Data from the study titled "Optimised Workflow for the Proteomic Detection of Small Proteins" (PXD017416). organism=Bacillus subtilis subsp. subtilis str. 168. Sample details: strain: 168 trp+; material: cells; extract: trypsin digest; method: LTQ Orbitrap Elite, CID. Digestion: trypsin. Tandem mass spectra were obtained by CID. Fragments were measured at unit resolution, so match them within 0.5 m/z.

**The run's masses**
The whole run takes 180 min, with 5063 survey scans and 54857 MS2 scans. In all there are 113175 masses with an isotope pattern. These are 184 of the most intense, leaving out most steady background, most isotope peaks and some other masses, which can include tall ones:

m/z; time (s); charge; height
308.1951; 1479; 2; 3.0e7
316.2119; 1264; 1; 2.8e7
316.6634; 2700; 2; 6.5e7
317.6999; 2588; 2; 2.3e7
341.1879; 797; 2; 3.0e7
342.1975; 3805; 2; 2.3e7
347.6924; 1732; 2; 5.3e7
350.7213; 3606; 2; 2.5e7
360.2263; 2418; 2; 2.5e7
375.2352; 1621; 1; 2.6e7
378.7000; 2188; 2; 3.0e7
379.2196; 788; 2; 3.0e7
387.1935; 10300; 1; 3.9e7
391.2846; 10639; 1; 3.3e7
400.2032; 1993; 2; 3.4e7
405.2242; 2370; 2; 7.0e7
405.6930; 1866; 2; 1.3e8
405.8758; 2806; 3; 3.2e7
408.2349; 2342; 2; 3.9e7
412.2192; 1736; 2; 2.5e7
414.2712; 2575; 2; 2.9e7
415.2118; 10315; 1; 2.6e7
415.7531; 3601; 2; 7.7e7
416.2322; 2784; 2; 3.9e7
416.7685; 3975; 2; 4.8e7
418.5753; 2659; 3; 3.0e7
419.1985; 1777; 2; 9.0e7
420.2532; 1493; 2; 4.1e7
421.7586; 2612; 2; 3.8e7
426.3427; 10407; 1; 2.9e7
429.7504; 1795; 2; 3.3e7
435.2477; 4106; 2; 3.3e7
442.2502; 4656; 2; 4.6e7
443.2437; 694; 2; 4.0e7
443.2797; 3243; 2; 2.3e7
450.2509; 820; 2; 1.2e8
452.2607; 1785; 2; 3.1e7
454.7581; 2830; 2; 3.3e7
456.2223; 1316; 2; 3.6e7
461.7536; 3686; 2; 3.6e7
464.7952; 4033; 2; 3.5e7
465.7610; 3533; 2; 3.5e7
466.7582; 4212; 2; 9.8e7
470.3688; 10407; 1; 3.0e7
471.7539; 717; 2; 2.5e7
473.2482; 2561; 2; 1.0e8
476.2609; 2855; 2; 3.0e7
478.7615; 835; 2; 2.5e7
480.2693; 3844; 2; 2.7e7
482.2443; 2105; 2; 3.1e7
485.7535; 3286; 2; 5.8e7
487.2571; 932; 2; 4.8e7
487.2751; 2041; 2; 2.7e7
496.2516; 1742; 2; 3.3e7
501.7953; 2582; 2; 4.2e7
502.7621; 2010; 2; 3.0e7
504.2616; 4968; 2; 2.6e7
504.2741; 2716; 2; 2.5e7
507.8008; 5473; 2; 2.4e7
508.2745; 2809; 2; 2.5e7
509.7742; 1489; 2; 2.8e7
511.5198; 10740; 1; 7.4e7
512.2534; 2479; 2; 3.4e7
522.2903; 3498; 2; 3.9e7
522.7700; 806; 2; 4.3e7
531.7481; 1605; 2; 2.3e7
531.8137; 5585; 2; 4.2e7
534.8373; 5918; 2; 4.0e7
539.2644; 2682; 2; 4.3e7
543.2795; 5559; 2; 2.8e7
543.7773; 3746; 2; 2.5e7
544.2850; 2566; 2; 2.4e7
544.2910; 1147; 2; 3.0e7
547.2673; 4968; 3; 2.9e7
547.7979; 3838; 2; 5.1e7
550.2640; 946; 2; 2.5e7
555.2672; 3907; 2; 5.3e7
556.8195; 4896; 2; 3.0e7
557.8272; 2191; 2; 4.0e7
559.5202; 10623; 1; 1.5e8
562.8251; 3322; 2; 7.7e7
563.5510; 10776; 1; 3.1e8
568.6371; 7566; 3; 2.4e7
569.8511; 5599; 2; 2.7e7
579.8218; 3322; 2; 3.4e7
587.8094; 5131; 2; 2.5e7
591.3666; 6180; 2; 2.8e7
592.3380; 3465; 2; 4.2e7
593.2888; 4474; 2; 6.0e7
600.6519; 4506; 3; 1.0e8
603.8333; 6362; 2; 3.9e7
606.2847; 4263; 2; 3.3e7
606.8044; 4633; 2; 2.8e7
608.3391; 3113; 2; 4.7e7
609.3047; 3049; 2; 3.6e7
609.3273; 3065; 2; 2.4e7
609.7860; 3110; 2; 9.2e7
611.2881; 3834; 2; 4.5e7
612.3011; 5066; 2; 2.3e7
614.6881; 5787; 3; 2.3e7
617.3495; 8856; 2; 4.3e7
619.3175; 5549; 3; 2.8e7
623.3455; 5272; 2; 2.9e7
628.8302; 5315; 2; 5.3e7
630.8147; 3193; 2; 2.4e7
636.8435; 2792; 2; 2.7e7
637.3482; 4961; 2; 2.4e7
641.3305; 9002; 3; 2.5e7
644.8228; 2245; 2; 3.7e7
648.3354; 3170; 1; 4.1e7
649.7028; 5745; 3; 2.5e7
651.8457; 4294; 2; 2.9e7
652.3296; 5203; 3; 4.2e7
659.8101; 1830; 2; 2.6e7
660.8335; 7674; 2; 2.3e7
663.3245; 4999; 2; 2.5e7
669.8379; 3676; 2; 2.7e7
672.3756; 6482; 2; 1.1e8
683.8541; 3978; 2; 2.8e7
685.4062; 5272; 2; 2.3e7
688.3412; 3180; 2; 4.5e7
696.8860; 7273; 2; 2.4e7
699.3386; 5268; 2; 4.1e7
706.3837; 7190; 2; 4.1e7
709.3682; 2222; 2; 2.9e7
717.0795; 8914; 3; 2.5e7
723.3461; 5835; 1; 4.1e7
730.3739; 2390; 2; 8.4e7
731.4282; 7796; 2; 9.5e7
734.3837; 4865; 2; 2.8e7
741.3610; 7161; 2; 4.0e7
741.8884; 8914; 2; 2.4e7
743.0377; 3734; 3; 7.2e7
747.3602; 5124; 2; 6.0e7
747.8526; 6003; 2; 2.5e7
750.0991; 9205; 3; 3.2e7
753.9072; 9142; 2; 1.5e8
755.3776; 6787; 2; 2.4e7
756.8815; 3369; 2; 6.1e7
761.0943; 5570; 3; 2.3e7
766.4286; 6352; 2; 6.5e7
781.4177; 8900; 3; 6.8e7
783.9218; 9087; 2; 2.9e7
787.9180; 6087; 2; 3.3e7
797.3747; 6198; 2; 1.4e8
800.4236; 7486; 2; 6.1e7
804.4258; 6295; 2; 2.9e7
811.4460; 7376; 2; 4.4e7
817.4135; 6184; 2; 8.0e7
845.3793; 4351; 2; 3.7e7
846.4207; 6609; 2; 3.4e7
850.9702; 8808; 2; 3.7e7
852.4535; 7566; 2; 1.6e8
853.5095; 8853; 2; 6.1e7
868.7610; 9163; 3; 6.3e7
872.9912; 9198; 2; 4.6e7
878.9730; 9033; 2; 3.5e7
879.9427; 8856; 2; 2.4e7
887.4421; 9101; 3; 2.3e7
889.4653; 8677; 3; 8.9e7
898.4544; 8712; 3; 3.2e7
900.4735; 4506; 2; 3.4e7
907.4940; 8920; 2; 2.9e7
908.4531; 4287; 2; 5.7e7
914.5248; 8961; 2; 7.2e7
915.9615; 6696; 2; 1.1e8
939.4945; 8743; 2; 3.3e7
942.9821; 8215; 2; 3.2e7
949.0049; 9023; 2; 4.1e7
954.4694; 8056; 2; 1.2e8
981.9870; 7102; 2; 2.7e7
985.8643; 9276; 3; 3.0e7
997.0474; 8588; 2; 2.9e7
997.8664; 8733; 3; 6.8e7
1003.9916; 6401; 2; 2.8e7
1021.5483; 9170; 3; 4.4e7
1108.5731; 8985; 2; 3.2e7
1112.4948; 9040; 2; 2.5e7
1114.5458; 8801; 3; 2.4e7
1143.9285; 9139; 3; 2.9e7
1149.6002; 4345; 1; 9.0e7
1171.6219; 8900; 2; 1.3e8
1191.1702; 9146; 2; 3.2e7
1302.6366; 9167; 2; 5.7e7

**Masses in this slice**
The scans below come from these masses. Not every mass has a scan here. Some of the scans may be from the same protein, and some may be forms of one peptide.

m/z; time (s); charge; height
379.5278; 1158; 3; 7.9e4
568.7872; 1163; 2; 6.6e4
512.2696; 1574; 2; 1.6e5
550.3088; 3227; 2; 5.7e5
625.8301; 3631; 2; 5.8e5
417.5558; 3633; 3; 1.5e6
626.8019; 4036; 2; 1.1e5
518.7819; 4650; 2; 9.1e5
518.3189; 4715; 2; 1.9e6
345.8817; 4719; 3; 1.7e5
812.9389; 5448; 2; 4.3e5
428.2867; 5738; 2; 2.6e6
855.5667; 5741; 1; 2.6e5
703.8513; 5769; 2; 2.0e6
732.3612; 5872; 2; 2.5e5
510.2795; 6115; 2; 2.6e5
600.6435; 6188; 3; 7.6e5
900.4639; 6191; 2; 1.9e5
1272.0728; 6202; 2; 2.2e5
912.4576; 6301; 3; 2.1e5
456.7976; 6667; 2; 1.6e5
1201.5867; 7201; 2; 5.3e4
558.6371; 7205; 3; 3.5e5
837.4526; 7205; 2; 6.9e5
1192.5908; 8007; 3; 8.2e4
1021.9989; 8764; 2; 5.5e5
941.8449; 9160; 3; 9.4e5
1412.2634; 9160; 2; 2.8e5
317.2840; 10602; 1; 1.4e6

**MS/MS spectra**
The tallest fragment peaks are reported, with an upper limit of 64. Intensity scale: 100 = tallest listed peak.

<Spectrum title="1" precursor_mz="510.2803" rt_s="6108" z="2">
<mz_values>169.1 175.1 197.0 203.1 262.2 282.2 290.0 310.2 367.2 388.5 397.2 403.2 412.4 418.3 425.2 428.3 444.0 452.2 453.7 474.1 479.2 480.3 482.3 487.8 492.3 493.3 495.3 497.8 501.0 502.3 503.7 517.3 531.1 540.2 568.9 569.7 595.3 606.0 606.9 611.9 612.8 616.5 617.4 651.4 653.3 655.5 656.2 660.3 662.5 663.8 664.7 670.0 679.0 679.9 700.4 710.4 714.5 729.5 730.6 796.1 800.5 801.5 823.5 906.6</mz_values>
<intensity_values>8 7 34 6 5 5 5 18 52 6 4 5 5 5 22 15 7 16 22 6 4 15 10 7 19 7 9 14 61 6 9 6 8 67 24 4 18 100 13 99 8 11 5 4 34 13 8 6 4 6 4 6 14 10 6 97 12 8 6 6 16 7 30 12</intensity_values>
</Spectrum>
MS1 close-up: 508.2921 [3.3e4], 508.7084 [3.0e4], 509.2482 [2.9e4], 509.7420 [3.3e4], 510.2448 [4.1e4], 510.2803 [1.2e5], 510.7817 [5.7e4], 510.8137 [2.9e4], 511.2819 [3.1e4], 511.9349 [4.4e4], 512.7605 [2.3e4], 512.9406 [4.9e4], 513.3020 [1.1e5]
Marked peaks: nothing assigned
Possible identities: unassigned

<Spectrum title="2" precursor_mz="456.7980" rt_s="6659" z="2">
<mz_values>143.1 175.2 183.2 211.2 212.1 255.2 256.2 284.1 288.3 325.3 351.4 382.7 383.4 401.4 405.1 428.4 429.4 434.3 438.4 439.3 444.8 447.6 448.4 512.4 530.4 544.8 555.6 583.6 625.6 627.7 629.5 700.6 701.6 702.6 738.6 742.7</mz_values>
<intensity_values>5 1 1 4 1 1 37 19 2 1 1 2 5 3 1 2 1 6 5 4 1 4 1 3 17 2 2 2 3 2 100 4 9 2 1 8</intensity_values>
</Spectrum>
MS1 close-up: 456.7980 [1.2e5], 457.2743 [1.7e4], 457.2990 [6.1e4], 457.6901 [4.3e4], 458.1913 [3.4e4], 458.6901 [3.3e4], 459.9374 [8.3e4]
Marked peaks:
* 143.1 = a1+
* 175.2 = y1+
* 256.2 = a2+
* 284.1 = b2+
* 288.3 = y2+
* 401.4 = y3+
* 512.4 = b4+
* 530.4 = y4+
* 625.6 = b5+
* 629.5 = y5+
* 738.6 = b6+
* 742.7 = y6+
Possible identities:
1) [+57.0215]-LLVELIR [85%]
From: Valine--tRNA ligase (valS, Q05873)

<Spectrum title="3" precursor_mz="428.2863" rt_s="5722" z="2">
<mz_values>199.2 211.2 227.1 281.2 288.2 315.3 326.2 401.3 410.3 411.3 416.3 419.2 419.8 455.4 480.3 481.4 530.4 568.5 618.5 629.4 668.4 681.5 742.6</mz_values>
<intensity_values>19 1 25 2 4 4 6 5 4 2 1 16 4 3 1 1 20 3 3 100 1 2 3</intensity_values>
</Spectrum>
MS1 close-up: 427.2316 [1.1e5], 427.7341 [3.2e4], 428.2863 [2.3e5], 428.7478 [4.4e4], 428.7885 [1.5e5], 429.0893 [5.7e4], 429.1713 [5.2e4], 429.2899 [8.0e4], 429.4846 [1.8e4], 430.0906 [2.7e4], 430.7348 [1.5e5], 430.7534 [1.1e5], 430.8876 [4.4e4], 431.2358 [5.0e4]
Compared with scan 2, the neutral mass is about 57.02 Da lighter. Shared peaks include scan 2's y2+, y3+, y4+, y5+ and y6+. Moved by the same mass: scan 2's b2+ to 227.1, b4+ to 455.4, b5+ to 568.5, b6+ to 681.5.
Marked peaks:
* 199.2 = a2+
* 227.1 = b2+
* 288.2 = y2+
* 315.3 = y5++
* 326.2 = b3+
* 401.3 = y3+
* 419.2 = prec-H2O++
* 455.4 = b4+
* 530.4 = y4+
* 568.5 = b5+
* 629.4 = y5+
* 681.5 = b6+
* 742.6 = y6+
Possible identities:
1) LLVELIR [99%]
From: Valine--tRNA ligase (valS, Q05873)

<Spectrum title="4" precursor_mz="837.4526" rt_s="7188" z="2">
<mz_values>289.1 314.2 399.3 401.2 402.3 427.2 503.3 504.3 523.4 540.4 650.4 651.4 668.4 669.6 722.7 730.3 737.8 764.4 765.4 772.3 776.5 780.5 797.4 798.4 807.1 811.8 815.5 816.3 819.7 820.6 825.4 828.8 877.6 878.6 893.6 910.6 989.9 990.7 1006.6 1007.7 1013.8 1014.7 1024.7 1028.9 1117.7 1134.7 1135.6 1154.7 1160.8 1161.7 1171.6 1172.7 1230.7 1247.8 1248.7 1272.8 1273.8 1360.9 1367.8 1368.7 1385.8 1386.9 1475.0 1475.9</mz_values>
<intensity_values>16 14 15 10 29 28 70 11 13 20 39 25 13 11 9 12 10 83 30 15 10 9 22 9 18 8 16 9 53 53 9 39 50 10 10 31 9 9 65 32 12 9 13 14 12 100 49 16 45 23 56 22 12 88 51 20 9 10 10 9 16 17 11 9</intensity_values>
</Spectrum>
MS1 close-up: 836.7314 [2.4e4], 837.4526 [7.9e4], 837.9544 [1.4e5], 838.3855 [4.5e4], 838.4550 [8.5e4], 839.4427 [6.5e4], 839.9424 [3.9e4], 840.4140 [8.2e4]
Marked peaks:
* 289.1 = y2+
* 314.2 = b3+
* 399.3 = a4+
* 402.3 = y3+
* 427.2 = b4+
* 503.3 = y4+
* 504.3 = y4+ iso1
* 523.4 = b5-NH3+
* 540.4 = b5+
* 650.4 = y5+
* 668.4 = b6+
* 764.4 = y6+
* 765.4 = y6+ iso1
* 780.5 = b7-NH3+
* 797.4 = b7+
* 798.4 = b7+ iso1
* 828.8 = prec-H2O++
* 877.6 = y7+
* 878.6 = y7+ iso1
* 893.6 = b8-NH3+
* 910.6 = b8+
* 1006.6 = y8+
* 1007.7 = y8+ iso1
* 1024.7 = b9+
* 1134.7 = y9+
* 1135.6 = y9+ iso1
* 1154.7 = b10-NH3+
* 1171.6 = b10+
* 1172.7 = b10+ iso1
* 1230.7 = y10-NH3+
* 1247.8 = y10+
* 1248.7 = y10+ iso1
* 1272.8 = b11+
* 1273.8 = b11+ iso1
* 1360.9 = y11+
* 1367.8 = b12-H2O+
* 1385.8 = b12+
* 1475.0 = y12+
* 1475.9 = y12+ iso1
Possible identities:
1) AQNIIQELNFTLNR [99%]
From: Flagellar secretion chaperone FliS (fliS, P39739)

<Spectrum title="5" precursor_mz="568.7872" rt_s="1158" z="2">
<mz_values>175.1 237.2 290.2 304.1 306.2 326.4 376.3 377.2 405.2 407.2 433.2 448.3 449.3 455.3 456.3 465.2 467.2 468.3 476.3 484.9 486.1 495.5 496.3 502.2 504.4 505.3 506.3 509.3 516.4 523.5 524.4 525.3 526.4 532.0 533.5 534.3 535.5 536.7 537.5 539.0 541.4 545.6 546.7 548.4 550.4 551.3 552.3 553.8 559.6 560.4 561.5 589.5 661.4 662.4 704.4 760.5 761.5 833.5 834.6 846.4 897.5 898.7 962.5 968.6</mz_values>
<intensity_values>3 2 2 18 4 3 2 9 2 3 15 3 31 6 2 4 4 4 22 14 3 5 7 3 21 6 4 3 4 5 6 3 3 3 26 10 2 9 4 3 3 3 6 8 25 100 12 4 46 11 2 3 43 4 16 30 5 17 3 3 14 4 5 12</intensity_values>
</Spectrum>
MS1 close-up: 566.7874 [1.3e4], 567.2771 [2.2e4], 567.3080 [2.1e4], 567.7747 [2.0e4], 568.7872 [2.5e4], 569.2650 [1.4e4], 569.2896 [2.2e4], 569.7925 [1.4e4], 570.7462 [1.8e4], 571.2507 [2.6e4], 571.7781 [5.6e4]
Marked peaks:
* 175.1 = y1+
* 304.1 = y2+
* 377.2 = b4+
* 433.2 = y3+
* 448.3 = a5+
* 449.3 = y7++
* 476.3 = b5+
* 484.9 = y8++
* 533.5 = y9++
* 548.4 = y4+
* 559.6 = prec-H2O++
* 589.5 = b6+
* 661.4 = y5+
* 662.4 = y5+ iso1
* 704.4 = b7+
* 760.5 = y6+
* 761.5 = y6+ iso1
* 833.5 = b8+
* 834.6 = b8+ iso1
* 897.5 = y7+
* 898.7 = y7+ iso1
* 962.5 = b9+
* 968.6 = y8+
Possible identities:
1) APAHVIDEER [99%]
From: Valine--tRNA ligase (valS, Q05873)

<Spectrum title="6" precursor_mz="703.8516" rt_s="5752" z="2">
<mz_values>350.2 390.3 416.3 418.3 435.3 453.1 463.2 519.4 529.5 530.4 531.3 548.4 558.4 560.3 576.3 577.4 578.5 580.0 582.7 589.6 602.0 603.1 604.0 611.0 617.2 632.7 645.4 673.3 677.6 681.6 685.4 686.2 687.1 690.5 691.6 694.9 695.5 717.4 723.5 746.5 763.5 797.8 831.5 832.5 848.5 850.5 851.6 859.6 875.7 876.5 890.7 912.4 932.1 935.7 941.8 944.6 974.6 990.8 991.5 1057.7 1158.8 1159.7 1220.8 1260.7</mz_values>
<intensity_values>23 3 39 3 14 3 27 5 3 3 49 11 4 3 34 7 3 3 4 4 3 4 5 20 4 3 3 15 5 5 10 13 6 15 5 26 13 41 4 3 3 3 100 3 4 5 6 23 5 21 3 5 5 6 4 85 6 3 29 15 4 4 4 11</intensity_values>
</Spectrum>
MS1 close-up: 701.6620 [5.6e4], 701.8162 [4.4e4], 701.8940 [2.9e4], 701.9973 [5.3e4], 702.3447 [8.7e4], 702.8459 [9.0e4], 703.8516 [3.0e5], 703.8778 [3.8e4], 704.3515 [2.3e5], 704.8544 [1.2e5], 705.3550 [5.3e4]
Marked peaks:
* 350.2 = b3+
* 416.3 = y4+
* 435.3 = a4+
* 463.2 = b4+
* 529.5 = y9++
* 531.3 = y5+
* 548.4 = a5+
* 558.4 = b5-H2O+
* 576.3 = b5+
* 577.4 = b5+ iso1
* 611.0 = y10++
* 690.5 = b6+
* 691.6 = b6+ iso1
* 694.9 = prec-H2O++
* 717.4 = y6+
* 831.5 = y7+
* 832.5 = y7+ iso1
* 848.5 = a7+
* 859.6 = b7-NH3+
* 876.5 = b7+
* 944.6 = y8+
* 974.6 = b8-NH3+
* 991.5 = b8+
* 1057.7 = y9+
* 1220.8 = y10+
* 1260.7 = b11+
Possible identities:
1) GEYIINWDPATK [99%]
From: Valine--tRNA ligase (valS, Q05873)

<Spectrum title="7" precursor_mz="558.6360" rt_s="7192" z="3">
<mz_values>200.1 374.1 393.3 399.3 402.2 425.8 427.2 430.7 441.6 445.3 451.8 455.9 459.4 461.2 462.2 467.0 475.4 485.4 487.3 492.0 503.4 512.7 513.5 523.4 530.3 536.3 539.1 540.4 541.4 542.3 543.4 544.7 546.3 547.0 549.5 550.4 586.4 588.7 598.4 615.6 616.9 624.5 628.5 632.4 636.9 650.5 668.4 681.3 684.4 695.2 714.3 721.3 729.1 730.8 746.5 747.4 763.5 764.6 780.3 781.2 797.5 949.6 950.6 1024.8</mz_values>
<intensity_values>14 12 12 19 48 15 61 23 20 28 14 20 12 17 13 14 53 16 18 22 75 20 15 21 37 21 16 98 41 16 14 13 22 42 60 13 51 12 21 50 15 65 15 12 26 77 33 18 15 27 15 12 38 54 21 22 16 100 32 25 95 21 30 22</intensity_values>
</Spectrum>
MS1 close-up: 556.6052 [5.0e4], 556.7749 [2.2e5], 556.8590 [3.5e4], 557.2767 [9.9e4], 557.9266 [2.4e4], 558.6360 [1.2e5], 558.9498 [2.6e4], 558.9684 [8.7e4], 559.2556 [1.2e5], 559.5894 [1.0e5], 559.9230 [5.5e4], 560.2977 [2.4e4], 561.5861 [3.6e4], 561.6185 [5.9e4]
Same neutral mass as scan 4, at another charge and at about the same time. Recurring here: scan 4's b5+, b6+, b7+, b9+, y3+, y4+, y5+ and y6+.
Marked peaks:
* 200.1 = b2+
* 399.3 = b7++ or a4+
* 402.2 = y3+
* 427.2 = b4+
* 455.9 = b8++
* 485.4 = y4-H2O+
* 503.4 = y4+
* 523.4 = b5-NH3+
* 540.4 = b5+
* 541.4 = b5+ iso1
* 586.4 = b10++
* 624.5 = y10++
* 632.4 = y5-H2O+
* 636.9 = b11++
* 650.5 = y5+
* 668.4 = b6+
* 681.3 = y11++
* 746.5 = y6-H2O+
* 747.4 = y6-NH3+
* 764.6 = y6+
* 797.5 = b7+
* 1024.8 = b9+
Possible identities:
1) AQNIIQELNFTLNR [99%]
From: Flagellar secretion chaperone FliS (fliS, P39739)

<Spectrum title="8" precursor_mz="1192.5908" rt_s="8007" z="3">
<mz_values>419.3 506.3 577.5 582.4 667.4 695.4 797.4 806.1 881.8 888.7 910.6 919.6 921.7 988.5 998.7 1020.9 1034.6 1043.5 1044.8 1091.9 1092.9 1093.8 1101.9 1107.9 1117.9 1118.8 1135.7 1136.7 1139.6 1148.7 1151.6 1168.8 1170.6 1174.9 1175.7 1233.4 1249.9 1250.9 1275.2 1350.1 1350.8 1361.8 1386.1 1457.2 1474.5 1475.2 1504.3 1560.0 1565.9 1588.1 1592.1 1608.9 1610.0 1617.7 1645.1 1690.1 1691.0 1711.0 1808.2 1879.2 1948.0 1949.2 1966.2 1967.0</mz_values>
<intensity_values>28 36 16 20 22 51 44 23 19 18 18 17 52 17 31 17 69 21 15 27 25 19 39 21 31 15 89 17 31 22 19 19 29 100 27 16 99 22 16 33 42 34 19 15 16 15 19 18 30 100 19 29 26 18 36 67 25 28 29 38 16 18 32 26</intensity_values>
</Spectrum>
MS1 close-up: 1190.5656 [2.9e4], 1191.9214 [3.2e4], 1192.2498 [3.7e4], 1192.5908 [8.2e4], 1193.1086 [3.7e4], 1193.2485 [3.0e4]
Marked peaks:
* 888.7 = b16-H2O++
* 998.7 = y8+
* 1091.9 = y20++
* 1148.7 = y21++
* 1608.9 = y14+
* 1610.0 = y14+ iso1
* 1948.0 = b18-H2O+
* 1966.2 = b18+
* 1967.0 = b18+ iso1
Possible identities:
1) AIQNPYTAYQQNSVNTATPGELTLMLYNGC[+57.0215]LK at M+2 [25%]
2) AAARGGYTTVAAMPNTRPVPDTKEQM[+15.9949]EWLQNR [10%]
Another sequence also explains some of the peaks.
From: Flagellar secretion chaperone FliS (fliS, P39739), if the peptide is right

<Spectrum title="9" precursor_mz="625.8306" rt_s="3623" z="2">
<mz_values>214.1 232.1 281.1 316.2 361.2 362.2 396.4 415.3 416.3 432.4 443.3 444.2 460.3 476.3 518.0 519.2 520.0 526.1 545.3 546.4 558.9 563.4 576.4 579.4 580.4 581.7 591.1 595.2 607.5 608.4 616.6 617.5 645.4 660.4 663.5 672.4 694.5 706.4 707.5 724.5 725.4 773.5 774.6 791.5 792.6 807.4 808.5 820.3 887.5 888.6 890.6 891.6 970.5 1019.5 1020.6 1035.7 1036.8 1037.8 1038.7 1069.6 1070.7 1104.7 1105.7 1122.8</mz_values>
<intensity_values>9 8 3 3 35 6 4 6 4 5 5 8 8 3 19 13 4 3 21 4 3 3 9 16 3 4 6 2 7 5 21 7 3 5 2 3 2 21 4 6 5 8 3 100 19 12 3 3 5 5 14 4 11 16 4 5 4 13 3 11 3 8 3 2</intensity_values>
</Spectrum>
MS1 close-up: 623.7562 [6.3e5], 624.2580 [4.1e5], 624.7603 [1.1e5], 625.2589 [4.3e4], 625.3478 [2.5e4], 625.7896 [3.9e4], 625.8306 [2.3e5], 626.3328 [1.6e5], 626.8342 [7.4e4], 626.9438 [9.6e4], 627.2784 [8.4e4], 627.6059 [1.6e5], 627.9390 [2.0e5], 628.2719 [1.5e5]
Marked peaks:
* 214.1 = b2+
* 361.2 = b3+
* 362.2 = b3+ iso1
* 396.4 = y6++
* 432.4 = a4+
* 443.3 = b4-NH3+
* 460.3 = b4+
* 576.4 = y9++
* 579.4 = y4+
* 580.4 = y4+ iso1
* 672.4 = b6+
* 694.5 = y5+
* 773.5 = y6-H2O+
* 774.6 = y6-H2O+ iso1
* 791.5 = y6+
* 792.6 = y6+ iso1
* 890.6 = y7+
* 891.6 = y7+ iso1
* 1019.5 = y8-H2O+
* 1037.8 = y8+
* 1038.7 = y8+ iso1
* 1104.7 = b9+
* 1105.7 = b9+ iso1
Possible identities:
1) VNFVPDRFEK [99%]
From: Valine--tRNA ligase (valS, Q05873)

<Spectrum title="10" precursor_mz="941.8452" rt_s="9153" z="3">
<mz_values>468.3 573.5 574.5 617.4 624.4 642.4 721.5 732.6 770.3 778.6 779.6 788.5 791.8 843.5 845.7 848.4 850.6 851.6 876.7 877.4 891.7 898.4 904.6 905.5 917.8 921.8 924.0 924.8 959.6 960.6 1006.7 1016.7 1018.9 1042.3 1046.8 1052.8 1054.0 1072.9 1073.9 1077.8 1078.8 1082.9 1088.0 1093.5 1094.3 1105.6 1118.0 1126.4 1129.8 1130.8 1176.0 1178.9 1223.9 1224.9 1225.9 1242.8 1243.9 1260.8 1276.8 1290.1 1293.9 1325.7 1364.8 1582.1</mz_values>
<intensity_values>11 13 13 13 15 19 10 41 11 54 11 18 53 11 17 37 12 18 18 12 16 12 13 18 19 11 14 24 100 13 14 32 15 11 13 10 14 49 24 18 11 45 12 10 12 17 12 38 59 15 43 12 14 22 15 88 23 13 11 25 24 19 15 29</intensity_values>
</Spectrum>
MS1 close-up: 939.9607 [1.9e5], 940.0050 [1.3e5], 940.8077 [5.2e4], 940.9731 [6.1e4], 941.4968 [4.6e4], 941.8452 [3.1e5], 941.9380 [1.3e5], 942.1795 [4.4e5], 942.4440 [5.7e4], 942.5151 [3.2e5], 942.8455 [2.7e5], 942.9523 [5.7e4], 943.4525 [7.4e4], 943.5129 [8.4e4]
Marked peaks:
* 573.5 = b6+
* 617.4 = y5+
* 642.4 = b7-H2O+
* 732.6 = y6+
* 788.5 = b9+
* 791.8 = y14++ or b16++
* 845.7 = y7+
* 848.4 = y15++
* 876.7 = b18++
* 904.6 = y16++
* 917.8 = b10+
* 959.6 = y8+
* 960.6 = y8+ iso1
* 1016.7 = b11+
* 1018.9 = y18++
* 1046.8 = b21++
* 1072.9 = y9+
* 1073.9 = y9+ iso1
* 1082.9 = y20++
* 1126.4 = y21++
* 1129.8 = b12+
* 1130.8 = b12+ iso1
* 1176.0 = y22++
* 1242.8 = y11+ or b13+
* 1260.8 = y24++
* 1290.1 = b25++
* 1325.7 = b26++
* 1582.1 = y14+ or b16+
Possible identities:
1) AMTAVVSGAEVILPLEGLINIDEEIAR [99%]
From: Valine--tRNA ligase (valS, Q05873)

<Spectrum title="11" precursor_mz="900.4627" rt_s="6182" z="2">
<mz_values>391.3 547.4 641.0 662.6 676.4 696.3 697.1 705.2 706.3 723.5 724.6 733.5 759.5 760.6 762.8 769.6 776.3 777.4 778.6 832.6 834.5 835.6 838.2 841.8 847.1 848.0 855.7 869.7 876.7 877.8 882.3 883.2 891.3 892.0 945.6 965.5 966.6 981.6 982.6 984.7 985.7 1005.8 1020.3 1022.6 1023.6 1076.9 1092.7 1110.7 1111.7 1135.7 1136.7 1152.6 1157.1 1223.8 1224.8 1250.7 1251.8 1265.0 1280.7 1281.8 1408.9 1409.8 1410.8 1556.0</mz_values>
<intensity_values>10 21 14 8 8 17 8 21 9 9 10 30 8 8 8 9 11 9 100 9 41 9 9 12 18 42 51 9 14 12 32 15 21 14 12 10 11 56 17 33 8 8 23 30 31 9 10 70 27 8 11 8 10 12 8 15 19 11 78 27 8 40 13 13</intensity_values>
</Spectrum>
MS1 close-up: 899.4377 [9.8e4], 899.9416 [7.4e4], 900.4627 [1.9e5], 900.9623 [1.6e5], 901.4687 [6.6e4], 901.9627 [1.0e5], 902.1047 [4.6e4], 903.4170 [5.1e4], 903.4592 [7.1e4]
Marked peaks:
* 391.3 = y3+
* 547.4 = y4+
* 641.0 = y11++
* 676.4 = y5+
* 705.2 = y12++
* 733.5 = y6+
* 769.6 = y13-H2O++
* 778.6 = y13++
* 834.5 = y7+
* 835.6 = y7+ iso1
* 966.6 = b8+
* 981.6 = y8+
* 982.6 = y8+ iso1
* 1110.7 = y9+
* 1111.7 = y9+ iso1
* 1223.8 = y10+
* 1224.8 = y10+ iso1
* 1280.7 = y11+
* 1281.8 = y11+ iso1
* 1408.9 = y12+
* 1409.8 = b12+
* 1410.8 = b12+ iso1
* 1556.0 = y13+
Possible identities:
1) MIFQGIEFTGERPFK [99%]
From: Valine--tRNA ligase (valS, Q05873)

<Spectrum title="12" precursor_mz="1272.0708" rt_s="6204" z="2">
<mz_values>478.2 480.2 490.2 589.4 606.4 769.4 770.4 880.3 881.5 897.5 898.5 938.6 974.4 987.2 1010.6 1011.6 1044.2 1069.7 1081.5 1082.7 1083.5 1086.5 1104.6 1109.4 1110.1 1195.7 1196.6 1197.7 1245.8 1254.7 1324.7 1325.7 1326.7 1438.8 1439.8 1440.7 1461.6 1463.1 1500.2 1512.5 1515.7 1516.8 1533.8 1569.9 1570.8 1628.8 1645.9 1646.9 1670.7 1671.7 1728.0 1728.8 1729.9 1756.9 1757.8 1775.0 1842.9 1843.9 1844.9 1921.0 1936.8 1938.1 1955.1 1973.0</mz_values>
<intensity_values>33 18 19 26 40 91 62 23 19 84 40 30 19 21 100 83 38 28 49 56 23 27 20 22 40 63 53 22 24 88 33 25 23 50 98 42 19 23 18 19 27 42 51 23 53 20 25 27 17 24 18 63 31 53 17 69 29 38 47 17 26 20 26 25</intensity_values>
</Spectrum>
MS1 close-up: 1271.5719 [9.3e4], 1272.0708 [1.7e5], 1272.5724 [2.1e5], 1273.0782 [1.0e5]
Marked peaks:
* 478.2 = y4+
* 589.4 = y5-NH3+
* 606.4 = y5+
* 769.4 = y6+
* 897.5 = y7+
* 898.5 = y7+ iso1
* 987.2 = y17++
* 1010.6 = y8+
* 1044.2 = y18++
* 1081.5 = y9+
* 1086.5 = b10-H2O+
* 1104.6 = b10+
* 1109.4 = y19++
* 1439.8 = y12+
* 1440.7 = y12+ iso1
* 1515.7 = b14-H2O+
* 1516.8 = b14-NH3+
* 1533.8 = b14+
* 1570.8 = y13+
* 1628.8 = b15-H2O+
* 1671.7 = y14+
* 1728.8 = y15+
* 1729.9 = y15+ iso1
* 1756.9 = b16-H2O+
* 1757.8 = b16-H2O+ iso1
* 1775.0 = b16+
* 1843.9 = y16+
* 1844.9 = y16+ iso1
* 1921.0 = b17-NH3+
* 1938.1 = b17+
* 1973.0 = y17+
Possible identities:
1) ILVMNEDGTMNEN[+0.9840]ALQYQGMDR [60%]
2) ILVMNEDGTMN[+0.9840]ENALQYQGMDR [30%]
The site of the modification is ambiguous.
From: Valine--tRNA ligase (valS, Q05873)

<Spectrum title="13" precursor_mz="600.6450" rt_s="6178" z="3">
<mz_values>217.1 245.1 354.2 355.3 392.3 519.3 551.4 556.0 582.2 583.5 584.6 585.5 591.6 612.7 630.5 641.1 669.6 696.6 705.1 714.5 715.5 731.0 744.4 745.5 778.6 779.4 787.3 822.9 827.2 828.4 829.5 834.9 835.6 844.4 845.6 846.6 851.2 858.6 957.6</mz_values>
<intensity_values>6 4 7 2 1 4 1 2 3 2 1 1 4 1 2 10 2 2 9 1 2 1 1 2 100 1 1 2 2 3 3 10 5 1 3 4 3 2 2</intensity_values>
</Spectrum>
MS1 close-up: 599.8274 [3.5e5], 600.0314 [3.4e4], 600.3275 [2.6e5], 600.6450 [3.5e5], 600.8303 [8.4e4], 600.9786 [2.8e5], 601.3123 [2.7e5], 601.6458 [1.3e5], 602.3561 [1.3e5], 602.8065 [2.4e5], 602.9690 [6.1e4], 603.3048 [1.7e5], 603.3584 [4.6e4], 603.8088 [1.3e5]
Same neutral mass as scan 11, in a different charge state and at about the same time. The peaks in common include scan 11's y11++, y12++ and y13++.
Marked peaks:
* 217.1 = a2+
* 245.1 = b2+
* 519.3 = y13+++
* 641.1 = y11++
* 705.1 = y12++
* 715.5 = y6-H2O+
* 778.6 = y13++
* 834.9 = y14++
Possible identities:
1) MIFQGIEFTGERPFK [98%]
From: Valine--tRNA ligase (valS, Q05873)

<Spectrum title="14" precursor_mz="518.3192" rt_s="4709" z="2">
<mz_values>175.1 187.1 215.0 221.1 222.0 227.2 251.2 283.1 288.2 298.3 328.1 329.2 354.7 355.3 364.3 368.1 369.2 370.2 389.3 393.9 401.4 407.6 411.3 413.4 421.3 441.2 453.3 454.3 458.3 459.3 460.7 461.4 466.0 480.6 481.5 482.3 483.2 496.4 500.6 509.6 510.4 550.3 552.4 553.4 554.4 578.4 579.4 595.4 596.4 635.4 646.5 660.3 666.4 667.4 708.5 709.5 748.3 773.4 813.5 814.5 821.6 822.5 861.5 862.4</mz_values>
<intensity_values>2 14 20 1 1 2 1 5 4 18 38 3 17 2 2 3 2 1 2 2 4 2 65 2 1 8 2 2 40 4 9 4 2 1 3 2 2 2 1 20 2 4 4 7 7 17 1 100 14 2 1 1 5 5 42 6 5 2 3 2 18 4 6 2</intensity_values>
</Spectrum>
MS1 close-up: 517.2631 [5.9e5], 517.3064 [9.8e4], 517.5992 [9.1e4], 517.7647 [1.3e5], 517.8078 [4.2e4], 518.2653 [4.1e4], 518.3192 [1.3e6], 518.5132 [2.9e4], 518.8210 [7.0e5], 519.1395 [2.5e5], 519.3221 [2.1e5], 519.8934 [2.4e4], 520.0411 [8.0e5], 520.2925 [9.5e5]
Marked peaks:
* 175.1 = y1+
* 187.1 = a2+
* 215.0 = b2+
* 288.2 = y2+
* 298.3 = y5++
* 328.1 = b3+
* 354.7 = y6++
* 401.4 = y3+
* 411.3 = y7++
* 441.2 = b4+
* 458.3 = y4+
* 459.3 = y4+ iso1
* 460.7 = y8++
* 509.6 = prec-H2O++
* 550.3 = a5+
* 578.4 = b5+
* 579.4 = b5+ iso1
* 595.4 = y5+
* 596.4 = y5+ iso1
* 635.4 = b6+
* 708.5 = y6+
* 709.5 = y6+ iso1
* 748.3 = b7+
* 821.6 = y7+
* 822.5 = y7+ iso1
* 861.5 = b8+
* 862.4 = b8+ iso1
Possible identities:
1) DVLIHGLIR [99%]
From: Valine--tRNA ligase (valS, Q05873)

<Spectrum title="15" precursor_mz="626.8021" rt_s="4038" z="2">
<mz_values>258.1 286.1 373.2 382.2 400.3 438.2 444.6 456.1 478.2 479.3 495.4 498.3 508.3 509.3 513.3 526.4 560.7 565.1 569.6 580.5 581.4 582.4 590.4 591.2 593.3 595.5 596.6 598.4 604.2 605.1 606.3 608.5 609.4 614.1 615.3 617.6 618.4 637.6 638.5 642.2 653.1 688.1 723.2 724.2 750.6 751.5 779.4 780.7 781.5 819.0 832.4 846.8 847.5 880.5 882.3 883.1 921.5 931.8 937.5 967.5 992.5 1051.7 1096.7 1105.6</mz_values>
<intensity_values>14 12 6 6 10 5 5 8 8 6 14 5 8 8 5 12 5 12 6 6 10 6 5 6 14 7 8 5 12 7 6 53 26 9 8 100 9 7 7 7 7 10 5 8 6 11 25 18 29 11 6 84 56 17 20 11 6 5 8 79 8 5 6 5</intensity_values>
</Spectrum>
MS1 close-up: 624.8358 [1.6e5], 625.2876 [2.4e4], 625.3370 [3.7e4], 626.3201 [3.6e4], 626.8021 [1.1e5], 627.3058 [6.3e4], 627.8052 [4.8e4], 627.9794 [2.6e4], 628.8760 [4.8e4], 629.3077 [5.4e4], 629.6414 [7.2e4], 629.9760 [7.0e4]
Marked peaks:
* 258.1 = a2+
* 286.1 = b2+
* 373.2 = b3+
* 456.1 = b4-H2O+
* 479.3 = y4+
* 593.3 = y5+
* 617.6 = prec-H2O++
* 779.4 = y6+
* 880.5 = y7+
* 921.5 = b7+
* 967.5 = y8+
* 992.5 = b8+
* 1096.7 = y9+
Possible identities:
1) [+57.0215]-VESTWNFANK [80%]
From: Valine--tRNA ligase (valS, Q05873), if the peptide is right

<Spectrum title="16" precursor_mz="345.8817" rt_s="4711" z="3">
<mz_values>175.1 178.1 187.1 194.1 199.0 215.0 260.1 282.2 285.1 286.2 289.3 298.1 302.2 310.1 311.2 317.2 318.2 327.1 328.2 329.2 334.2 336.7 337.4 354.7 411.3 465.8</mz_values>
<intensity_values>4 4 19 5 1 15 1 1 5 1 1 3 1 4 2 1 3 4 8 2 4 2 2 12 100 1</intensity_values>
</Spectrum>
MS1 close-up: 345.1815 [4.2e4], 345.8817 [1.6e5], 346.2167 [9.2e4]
Same neutral mass as scan 14, at another charge and at about the same time. The peaks in common include scan 14's b2+, b3+, y1+, y5++, y6++ and y7++.
Marked peaks:
* 175.1 = y1+
* 187.1 = a2+
* 215.0 = b2+
* 298.1 = y5++
* 310.1 = b3-H2O+
* 318.2 = b6++
* 328.2 = b3+
* 354.7 = y6++
* 411.3 = y7++
Possible identities:
1) DVLIHGLIR [99%]
From: Valine--tRNA ligase (valS, Q05873)

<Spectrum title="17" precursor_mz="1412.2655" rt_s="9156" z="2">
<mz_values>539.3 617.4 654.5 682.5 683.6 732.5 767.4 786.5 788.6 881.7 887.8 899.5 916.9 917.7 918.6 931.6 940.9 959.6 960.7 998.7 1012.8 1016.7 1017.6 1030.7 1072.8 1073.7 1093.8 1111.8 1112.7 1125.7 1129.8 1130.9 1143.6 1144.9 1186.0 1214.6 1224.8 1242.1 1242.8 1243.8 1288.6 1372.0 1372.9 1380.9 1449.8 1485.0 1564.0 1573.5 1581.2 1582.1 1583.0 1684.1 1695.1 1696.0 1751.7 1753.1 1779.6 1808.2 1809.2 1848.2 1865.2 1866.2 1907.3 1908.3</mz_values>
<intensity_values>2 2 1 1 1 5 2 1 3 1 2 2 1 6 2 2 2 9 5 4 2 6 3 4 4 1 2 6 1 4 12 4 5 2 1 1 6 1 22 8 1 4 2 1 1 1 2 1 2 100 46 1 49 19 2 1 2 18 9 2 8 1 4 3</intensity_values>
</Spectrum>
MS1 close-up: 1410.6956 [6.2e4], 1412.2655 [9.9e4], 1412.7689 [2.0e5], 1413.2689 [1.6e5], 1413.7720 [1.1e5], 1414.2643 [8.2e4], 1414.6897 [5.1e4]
Same neutral mass as scan 10, at another charge and at about the same time. Recurring here: scan 10's b9+, b10+, b11+, b12+, y6+, y8+ and y9+.
Marked peaks:
* 732.5 = y6+
* 788.6 = b9+
* 917.7 = b10+
* 918.6 = b10+ iso1
* 959.6 = y8+
* 960.7 = y8+ iso1
* 998.7 = b11-H2O+
* 1016.7 = b11+
* 1017.6 = b11+ iso1
* 1072.8 = y9+
* 1073.7 = y9+ iso1
* 1111.8 = b12-H2O+
* 1112.7 = b12-H2O+ iso1
* 1129.8 = b12+
* 1130.9 = b12+ iso1
* 1242.8 = y11+ or b13+
* 1372.0 = y12+
* 1372.9 = y12+ iso1
* 1582.1 = y14+ or b16+
* 1695.1 = y15+
* 1696.0 = y15+ iso1
* 1808.2 = y16+
* 1809.2 = y16+ iso1
* 1865.2 = b19+
* 1866.2 = b19+ iso1
* 1907.3 = y17+
* 1908.3 = y17+ iso1
Possible identities:
1) AMTAVVSGAEVILPLEGLINIDEEIAR [99%]
From: Valine--tRNA ligase (valS, Q05873)

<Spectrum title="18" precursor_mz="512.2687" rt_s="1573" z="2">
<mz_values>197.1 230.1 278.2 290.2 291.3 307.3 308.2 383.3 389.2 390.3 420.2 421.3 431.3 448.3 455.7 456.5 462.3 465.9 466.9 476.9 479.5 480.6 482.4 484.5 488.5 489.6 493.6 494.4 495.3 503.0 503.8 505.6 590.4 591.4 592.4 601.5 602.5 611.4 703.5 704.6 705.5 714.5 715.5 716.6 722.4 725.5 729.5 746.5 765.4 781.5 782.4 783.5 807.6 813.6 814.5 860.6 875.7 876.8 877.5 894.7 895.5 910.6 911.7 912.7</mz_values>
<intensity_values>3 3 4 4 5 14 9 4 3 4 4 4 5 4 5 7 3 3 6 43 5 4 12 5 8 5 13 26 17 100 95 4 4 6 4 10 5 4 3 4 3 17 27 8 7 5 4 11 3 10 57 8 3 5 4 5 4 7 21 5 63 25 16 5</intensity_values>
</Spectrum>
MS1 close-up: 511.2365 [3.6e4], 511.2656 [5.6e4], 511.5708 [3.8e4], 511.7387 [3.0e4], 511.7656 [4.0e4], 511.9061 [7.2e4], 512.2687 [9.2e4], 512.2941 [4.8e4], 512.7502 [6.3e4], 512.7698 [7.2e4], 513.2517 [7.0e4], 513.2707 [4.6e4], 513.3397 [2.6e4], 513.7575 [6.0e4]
Marked peaks:
* 278.2 = y2+
* 448.3 = y8++
* 482.4 = y4+
* 503.0 = prec-H2O++
* 611.4 = y5+
* 725.5 = y6+
* 729.5 = b7-NH3+
* 746.5 = b7+
* 765.4 = y7-NH3+
* 782.4 = y7+
* 783.5 = y7+ iso1
* 860.6 = b8-NH3+
* 877.5 = b8+
* 895.5 = y8+
Possible identities:
1) KLGNEGFMK [99%]
From: Valine--tRNA ligase (valS, Q05873)

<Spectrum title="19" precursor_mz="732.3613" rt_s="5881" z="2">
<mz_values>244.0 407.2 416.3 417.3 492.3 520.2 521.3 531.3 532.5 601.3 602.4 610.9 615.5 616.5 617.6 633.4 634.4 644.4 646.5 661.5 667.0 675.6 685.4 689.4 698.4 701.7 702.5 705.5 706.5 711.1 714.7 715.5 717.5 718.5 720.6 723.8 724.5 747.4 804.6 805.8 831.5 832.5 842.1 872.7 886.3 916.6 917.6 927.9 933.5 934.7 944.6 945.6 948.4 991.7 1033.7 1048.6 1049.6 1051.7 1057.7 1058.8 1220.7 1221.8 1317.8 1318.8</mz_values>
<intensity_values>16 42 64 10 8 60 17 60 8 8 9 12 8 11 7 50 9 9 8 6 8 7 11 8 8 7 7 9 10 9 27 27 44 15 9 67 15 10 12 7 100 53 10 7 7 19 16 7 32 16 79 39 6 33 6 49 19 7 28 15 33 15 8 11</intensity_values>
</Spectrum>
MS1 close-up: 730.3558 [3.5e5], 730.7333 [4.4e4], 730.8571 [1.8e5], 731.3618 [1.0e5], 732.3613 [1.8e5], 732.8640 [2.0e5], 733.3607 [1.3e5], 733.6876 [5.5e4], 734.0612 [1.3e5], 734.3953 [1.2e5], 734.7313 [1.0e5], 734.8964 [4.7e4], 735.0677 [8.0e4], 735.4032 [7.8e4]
Relative to scan 6, the neutral mass is about 57.02 Da heavier. The peaks in common include scan 6's y4+, y5+, y6+, y7+, y8+, y9+, y10+ and y10++. Moved by the same mass: scan 6's b3+ to 407.2, b4+ to 520.2, b5+ to 633.4, b6+ to 747.4, b7+ to 933.5.
Marked peaks:
* 244.0 = b2+
* 407.2 = b3+
* 416.3 = y4+
* 417.3 = y4+ iso1
* 492.3 = a4+
* 520.2 = b4+
* 521.3 = b4+ iso1
* 531.3 = y5+
* 532.5 = y5+ iso1
* 610.9 = y10++
* 615.5 = b5-H2O+
* 633.4 = b5+
* 634.4 = b5+ iso1
* 675.6 = y11++
* 717.5 = y6+
* 718.5 = y6+ iso1
* 723.8 = prec-H2O++
* 747.4 = b6+
* 831.5 = y7+
* 832.5 = y7+ iso1
* 916.6 = b7-NH3+
* 933.5 = b7+
* 934.7 = b7+ iso1
* 944.6 = y8+
* 945.6 = y8+ iso1
* 1048.6 = b8+
* 1049.6 = b8+ iso1
* 1057.7 = y9+
* 1058.8 = y9+ iso1
* 1220.7 = y10+
* 1221.8 = y10+ iso1
* 1317.8 = b11+
Possible identities:
1) [+57.0215]-GEYIINWDPATK [85%]
From: Valine--tRNA ligase (valS, Q05873)

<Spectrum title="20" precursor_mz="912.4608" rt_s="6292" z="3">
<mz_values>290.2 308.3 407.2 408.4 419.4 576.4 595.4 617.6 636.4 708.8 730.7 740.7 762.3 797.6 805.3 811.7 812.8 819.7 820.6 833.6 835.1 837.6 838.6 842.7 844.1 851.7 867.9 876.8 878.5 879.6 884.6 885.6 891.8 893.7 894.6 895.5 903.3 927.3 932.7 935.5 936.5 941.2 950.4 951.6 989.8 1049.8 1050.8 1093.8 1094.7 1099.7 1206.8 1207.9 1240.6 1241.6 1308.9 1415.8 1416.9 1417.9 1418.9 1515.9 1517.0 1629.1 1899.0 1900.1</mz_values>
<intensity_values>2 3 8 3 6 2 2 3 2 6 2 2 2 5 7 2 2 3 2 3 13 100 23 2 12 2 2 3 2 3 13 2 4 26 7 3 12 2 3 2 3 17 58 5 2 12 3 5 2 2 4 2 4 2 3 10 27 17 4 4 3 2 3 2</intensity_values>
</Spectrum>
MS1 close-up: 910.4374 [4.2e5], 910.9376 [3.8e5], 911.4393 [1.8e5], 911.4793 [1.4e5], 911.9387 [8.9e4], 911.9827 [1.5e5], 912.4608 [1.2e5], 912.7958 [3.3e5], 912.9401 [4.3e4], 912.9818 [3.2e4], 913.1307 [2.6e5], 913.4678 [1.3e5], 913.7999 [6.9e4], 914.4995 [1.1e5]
Marked peaks:
* 407.2 = b3-NH3+
* 408.4 = b3-NH3+ iso1
* 419.4 = y8++
* 835.1 = b15-H2O++
* 837.6 = y8+
* 838.6 = y8+ iso1
* 844.1 = b15++
* 884.6 = b16-H2O++
* 893.7 = b16++
* 932.7 = y9-H2O+
* 941.2 = b17-H2O++
* 950.4 = b17++ or y9+
* 1049.8 = y10+
* 1050.8 = y10+ iso1
* 1240.6 = b11+
* 1241.6 = b11+ iso1
* 1899.0 = b17+
* 1900.1 = b17+ iso1
Possible identities:
1) FFEAGSDQTKEPYSVVIPPPNVTGR [90%]
From: Valine--tRNA ligase (valS, Q05873)

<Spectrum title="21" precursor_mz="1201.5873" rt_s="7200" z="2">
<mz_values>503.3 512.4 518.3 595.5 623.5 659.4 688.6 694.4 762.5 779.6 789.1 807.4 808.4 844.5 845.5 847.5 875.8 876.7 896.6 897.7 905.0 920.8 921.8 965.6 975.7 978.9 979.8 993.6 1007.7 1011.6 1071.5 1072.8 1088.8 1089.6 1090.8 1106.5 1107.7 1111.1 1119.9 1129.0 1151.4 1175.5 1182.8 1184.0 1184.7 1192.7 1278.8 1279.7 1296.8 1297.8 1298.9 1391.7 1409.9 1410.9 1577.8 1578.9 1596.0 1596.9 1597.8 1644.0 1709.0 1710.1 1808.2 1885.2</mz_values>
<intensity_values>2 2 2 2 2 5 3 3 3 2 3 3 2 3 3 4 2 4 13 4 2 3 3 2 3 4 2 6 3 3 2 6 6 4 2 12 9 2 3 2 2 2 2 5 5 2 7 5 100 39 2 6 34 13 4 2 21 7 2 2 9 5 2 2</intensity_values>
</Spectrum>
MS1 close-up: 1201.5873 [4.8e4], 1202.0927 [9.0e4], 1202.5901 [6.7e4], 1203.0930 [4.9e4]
Marked peaks:
* 518.3 = y5+
* 595.5 = b5+
* 688.6 = y7+
* 694.4 = b6+
* 779.6 = a7+
* 807.4 = b7+
* 808.4 = b7+ iso1
* 896.6 = y9+
* 897.7 = y9+ iso1
* 965.6 = a8+
* 975.7 = b8-H2O+
* 1011.6 = y10+
* 1088.8 = b9-H2O+
* 1106.5 = b9+
* 1192.7 = prec-H2O++
* 1278.8 = y13-H2O+
* 1296.8 = y13+
* 1297.8 = y13+ iso1
* 1391.7 = b12+
* 1409.9 = y14+
* 1410.9 = y14+ iso1
* 1577.8 = y15-H2O+
* 1596.0 = y15+
* 1596.9 = y15+ iso1
* 1709.0 = y16+
* 1710.1 = y16+ iso1
Possible identities:
1) MQGYDVLWLPGMDHAGIATQAK [99%]
From: Valine--tRNA ligase (valS, Q05873)

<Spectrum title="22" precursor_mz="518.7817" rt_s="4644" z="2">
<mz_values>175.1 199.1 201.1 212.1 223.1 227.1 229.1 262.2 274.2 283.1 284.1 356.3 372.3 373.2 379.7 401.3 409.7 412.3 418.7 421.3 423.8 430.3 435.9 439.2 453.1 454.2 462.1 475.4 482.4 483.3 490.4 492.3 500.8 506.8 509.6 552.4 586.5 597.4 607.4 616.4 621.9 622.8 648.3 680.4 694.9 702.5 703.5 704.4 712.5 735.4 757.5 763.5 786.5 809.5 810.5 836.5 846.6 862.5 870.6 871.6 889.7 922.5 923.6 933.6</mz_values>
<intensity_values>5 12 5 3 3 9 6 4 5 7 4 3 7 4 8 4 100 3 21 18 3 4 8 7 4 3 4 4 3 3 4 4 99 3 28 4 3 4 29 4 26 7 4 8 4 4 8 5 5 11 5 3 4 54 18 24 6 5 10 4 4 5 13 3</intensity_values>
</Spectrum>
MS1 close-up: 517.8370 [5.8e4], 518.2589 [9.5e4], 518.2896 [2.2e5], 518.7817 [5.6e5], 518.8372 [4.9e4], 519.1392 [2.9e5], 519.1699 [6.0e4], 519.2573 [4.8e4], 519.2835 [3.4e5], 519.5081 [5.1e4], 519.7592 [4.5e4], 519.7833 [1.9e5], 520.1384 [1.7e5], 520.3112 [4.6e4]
Marked peaks:
* 175.1 = y1+
* 201.1 = b2+
* 409.7 = y6-H2O++
* 412.3 = b4-H2O+
* 418.7 = y6++
* 421.3 = y3+
* 430.3 = b4+
* 509.6 = prec-H2O++
* 607.4 = y4+
* 616.4 = b5+
* 735.4 = y5+
* 763.5 = b6+
* 836.5 = y6+
* 862.5 = b7+
* 923.6 = y7+
Possible identities:
1) LSTQWFVR [99%]
From: Valine--tRNA ligase (valS, Q05873)

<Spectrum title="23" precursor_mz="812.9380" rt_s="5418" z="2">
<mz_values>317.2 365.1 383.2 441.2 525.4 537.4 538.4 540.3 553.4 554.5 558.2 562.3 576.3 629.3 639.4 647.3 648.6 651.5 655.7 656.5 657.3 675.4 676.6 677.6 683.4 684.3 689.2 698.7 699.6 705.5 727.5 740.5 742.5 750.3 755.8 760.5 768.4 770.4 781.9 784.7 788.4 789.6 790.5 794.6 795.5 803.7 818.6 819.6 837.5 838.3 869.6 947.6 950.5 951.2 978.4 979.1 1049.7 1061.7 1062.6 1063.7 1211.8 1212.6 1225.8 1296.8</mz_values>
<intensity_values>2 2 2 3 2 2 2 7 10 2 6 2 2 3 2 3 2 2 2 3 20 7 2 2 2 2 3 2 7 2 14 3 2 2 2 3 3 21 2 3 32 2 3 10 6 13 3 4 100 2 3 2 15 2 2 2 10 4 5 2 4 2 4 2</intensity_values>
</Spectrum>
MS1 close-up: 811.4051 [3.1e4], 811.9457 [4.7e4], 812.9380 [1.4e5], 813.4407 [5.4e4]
Against scan 20, the neutral mass is about 1110.50 Da lighter. The peaks in common include that scan's y8+ and y10+. Moved by the same mass: that scan's b17+ to 788.4 (b7+ here).
Marked peaks:
* 525.4 = y10++
* 558.2 = b5-H2O+
* 576.3 = b5+
* 647.3 = a6+
* 657.3 = b6-H2O+
* 675.4 = b6+
* 676.6 = b6+ iso1
* 740.5 = y7+
* 760.5 = a7+
* 770.4 = b7-H2O+
* 788.4 = b7+
* 789.6 = b7+ iso1
* 803.7 = prec-H2O++
* 819.6 = y8-H2O+
* 837.5 = y8+
* 838.3 = y8+ iso1
* 950.5 = y9+
* 1049.7 = y10+
* 1061.7 = b10-H2O+
* 1062.6 = b10-NH3+
* 1063.7 = b10-NH3+ iso1
Possible identities:
1) EPYSVVIPPPNVTGR [90%]
From: Valine--tRNA ligase (valS, Q05873)

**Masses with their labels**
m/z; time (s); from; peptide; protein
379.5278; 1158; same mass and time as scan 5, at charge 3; APAHVIDEER; valS
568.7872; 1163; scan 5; APAHVIDEER; valS
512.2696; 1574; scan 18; KLGNEGFMK; valS
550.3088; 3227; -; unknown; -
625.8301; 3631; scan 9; VNFVPDRFEK; valS
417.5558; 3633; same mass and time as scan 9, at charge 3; VNFVPDRFEK; valS
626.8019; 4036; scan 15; [+57.0215]-VESTWNFANK (uncertain); valS, if the peptide is right
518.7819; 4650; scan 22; LSTQWFVR; valS
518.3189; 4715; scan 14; DVLIHGLIR; valS
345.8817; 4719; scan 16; DVLIHGLIR; valS
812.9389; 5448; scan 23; EPYSVVIPPPNVTGR; valS
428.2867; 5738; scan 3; LLVELIR; valS
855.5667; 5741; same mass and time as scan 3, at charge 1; LLVELIR; valS
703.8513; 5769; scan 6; GEYIINWDPATK; valS
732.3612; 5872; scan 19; [+57.0215]-GEYIINWDPATK; valS
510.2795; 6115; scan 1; unknown; -
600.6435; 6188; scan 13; MIFQGIEFTGERPFK; valS
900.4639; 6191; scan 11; MIFQGIEFTGERPFK; valS
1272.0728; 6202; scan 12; ILVMNEDGTMNEN[+0.9840]ALQYQGMDR (site uncertain); valS
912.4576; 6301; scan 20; FFEAGSDQTKEPYSVVIPPPNVTGR; valS
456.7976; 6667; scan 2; [+57.0215]-LLVELIR; valS
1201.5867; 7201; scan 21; MQGYDVLWLPGMDHAGIATQAK; valS
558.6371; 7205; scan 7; AQNIIQELNFTLNR; fliS
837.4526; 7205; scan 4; AQNIIQELNFTLNR; fliS
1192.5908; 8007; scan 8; AIQNPYTAYQQNSVNTATPGELTLMLYNGC[+57.0215]LK at M+2 (only a guess); fliS, if the peptide is right
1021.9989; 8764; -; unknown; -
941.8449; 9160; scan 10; AMTAVVSGAEVILPLEGLINIDEEIAR; valS
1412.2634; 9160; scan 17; AMTAVVSGAEVILPLEGLINIDEEIAR; valS
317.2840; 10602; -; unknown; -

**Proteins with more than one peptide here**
- Scans 2, 3, 5, 6, 9, 10, 11, 12, 13, 14, 16, 17, 18, 19, 20, 21, 22 and 23: 13 peptides of Valine--tRNA ligase (valS, Q05873). These scans cover residues 30-54, 75-96, 175-186, 298-319, 360-367, 385-394, 496-519, 729-735, 795-821, 839-847 and 849-858 of its 880 residues. Scan 15 may belong here too.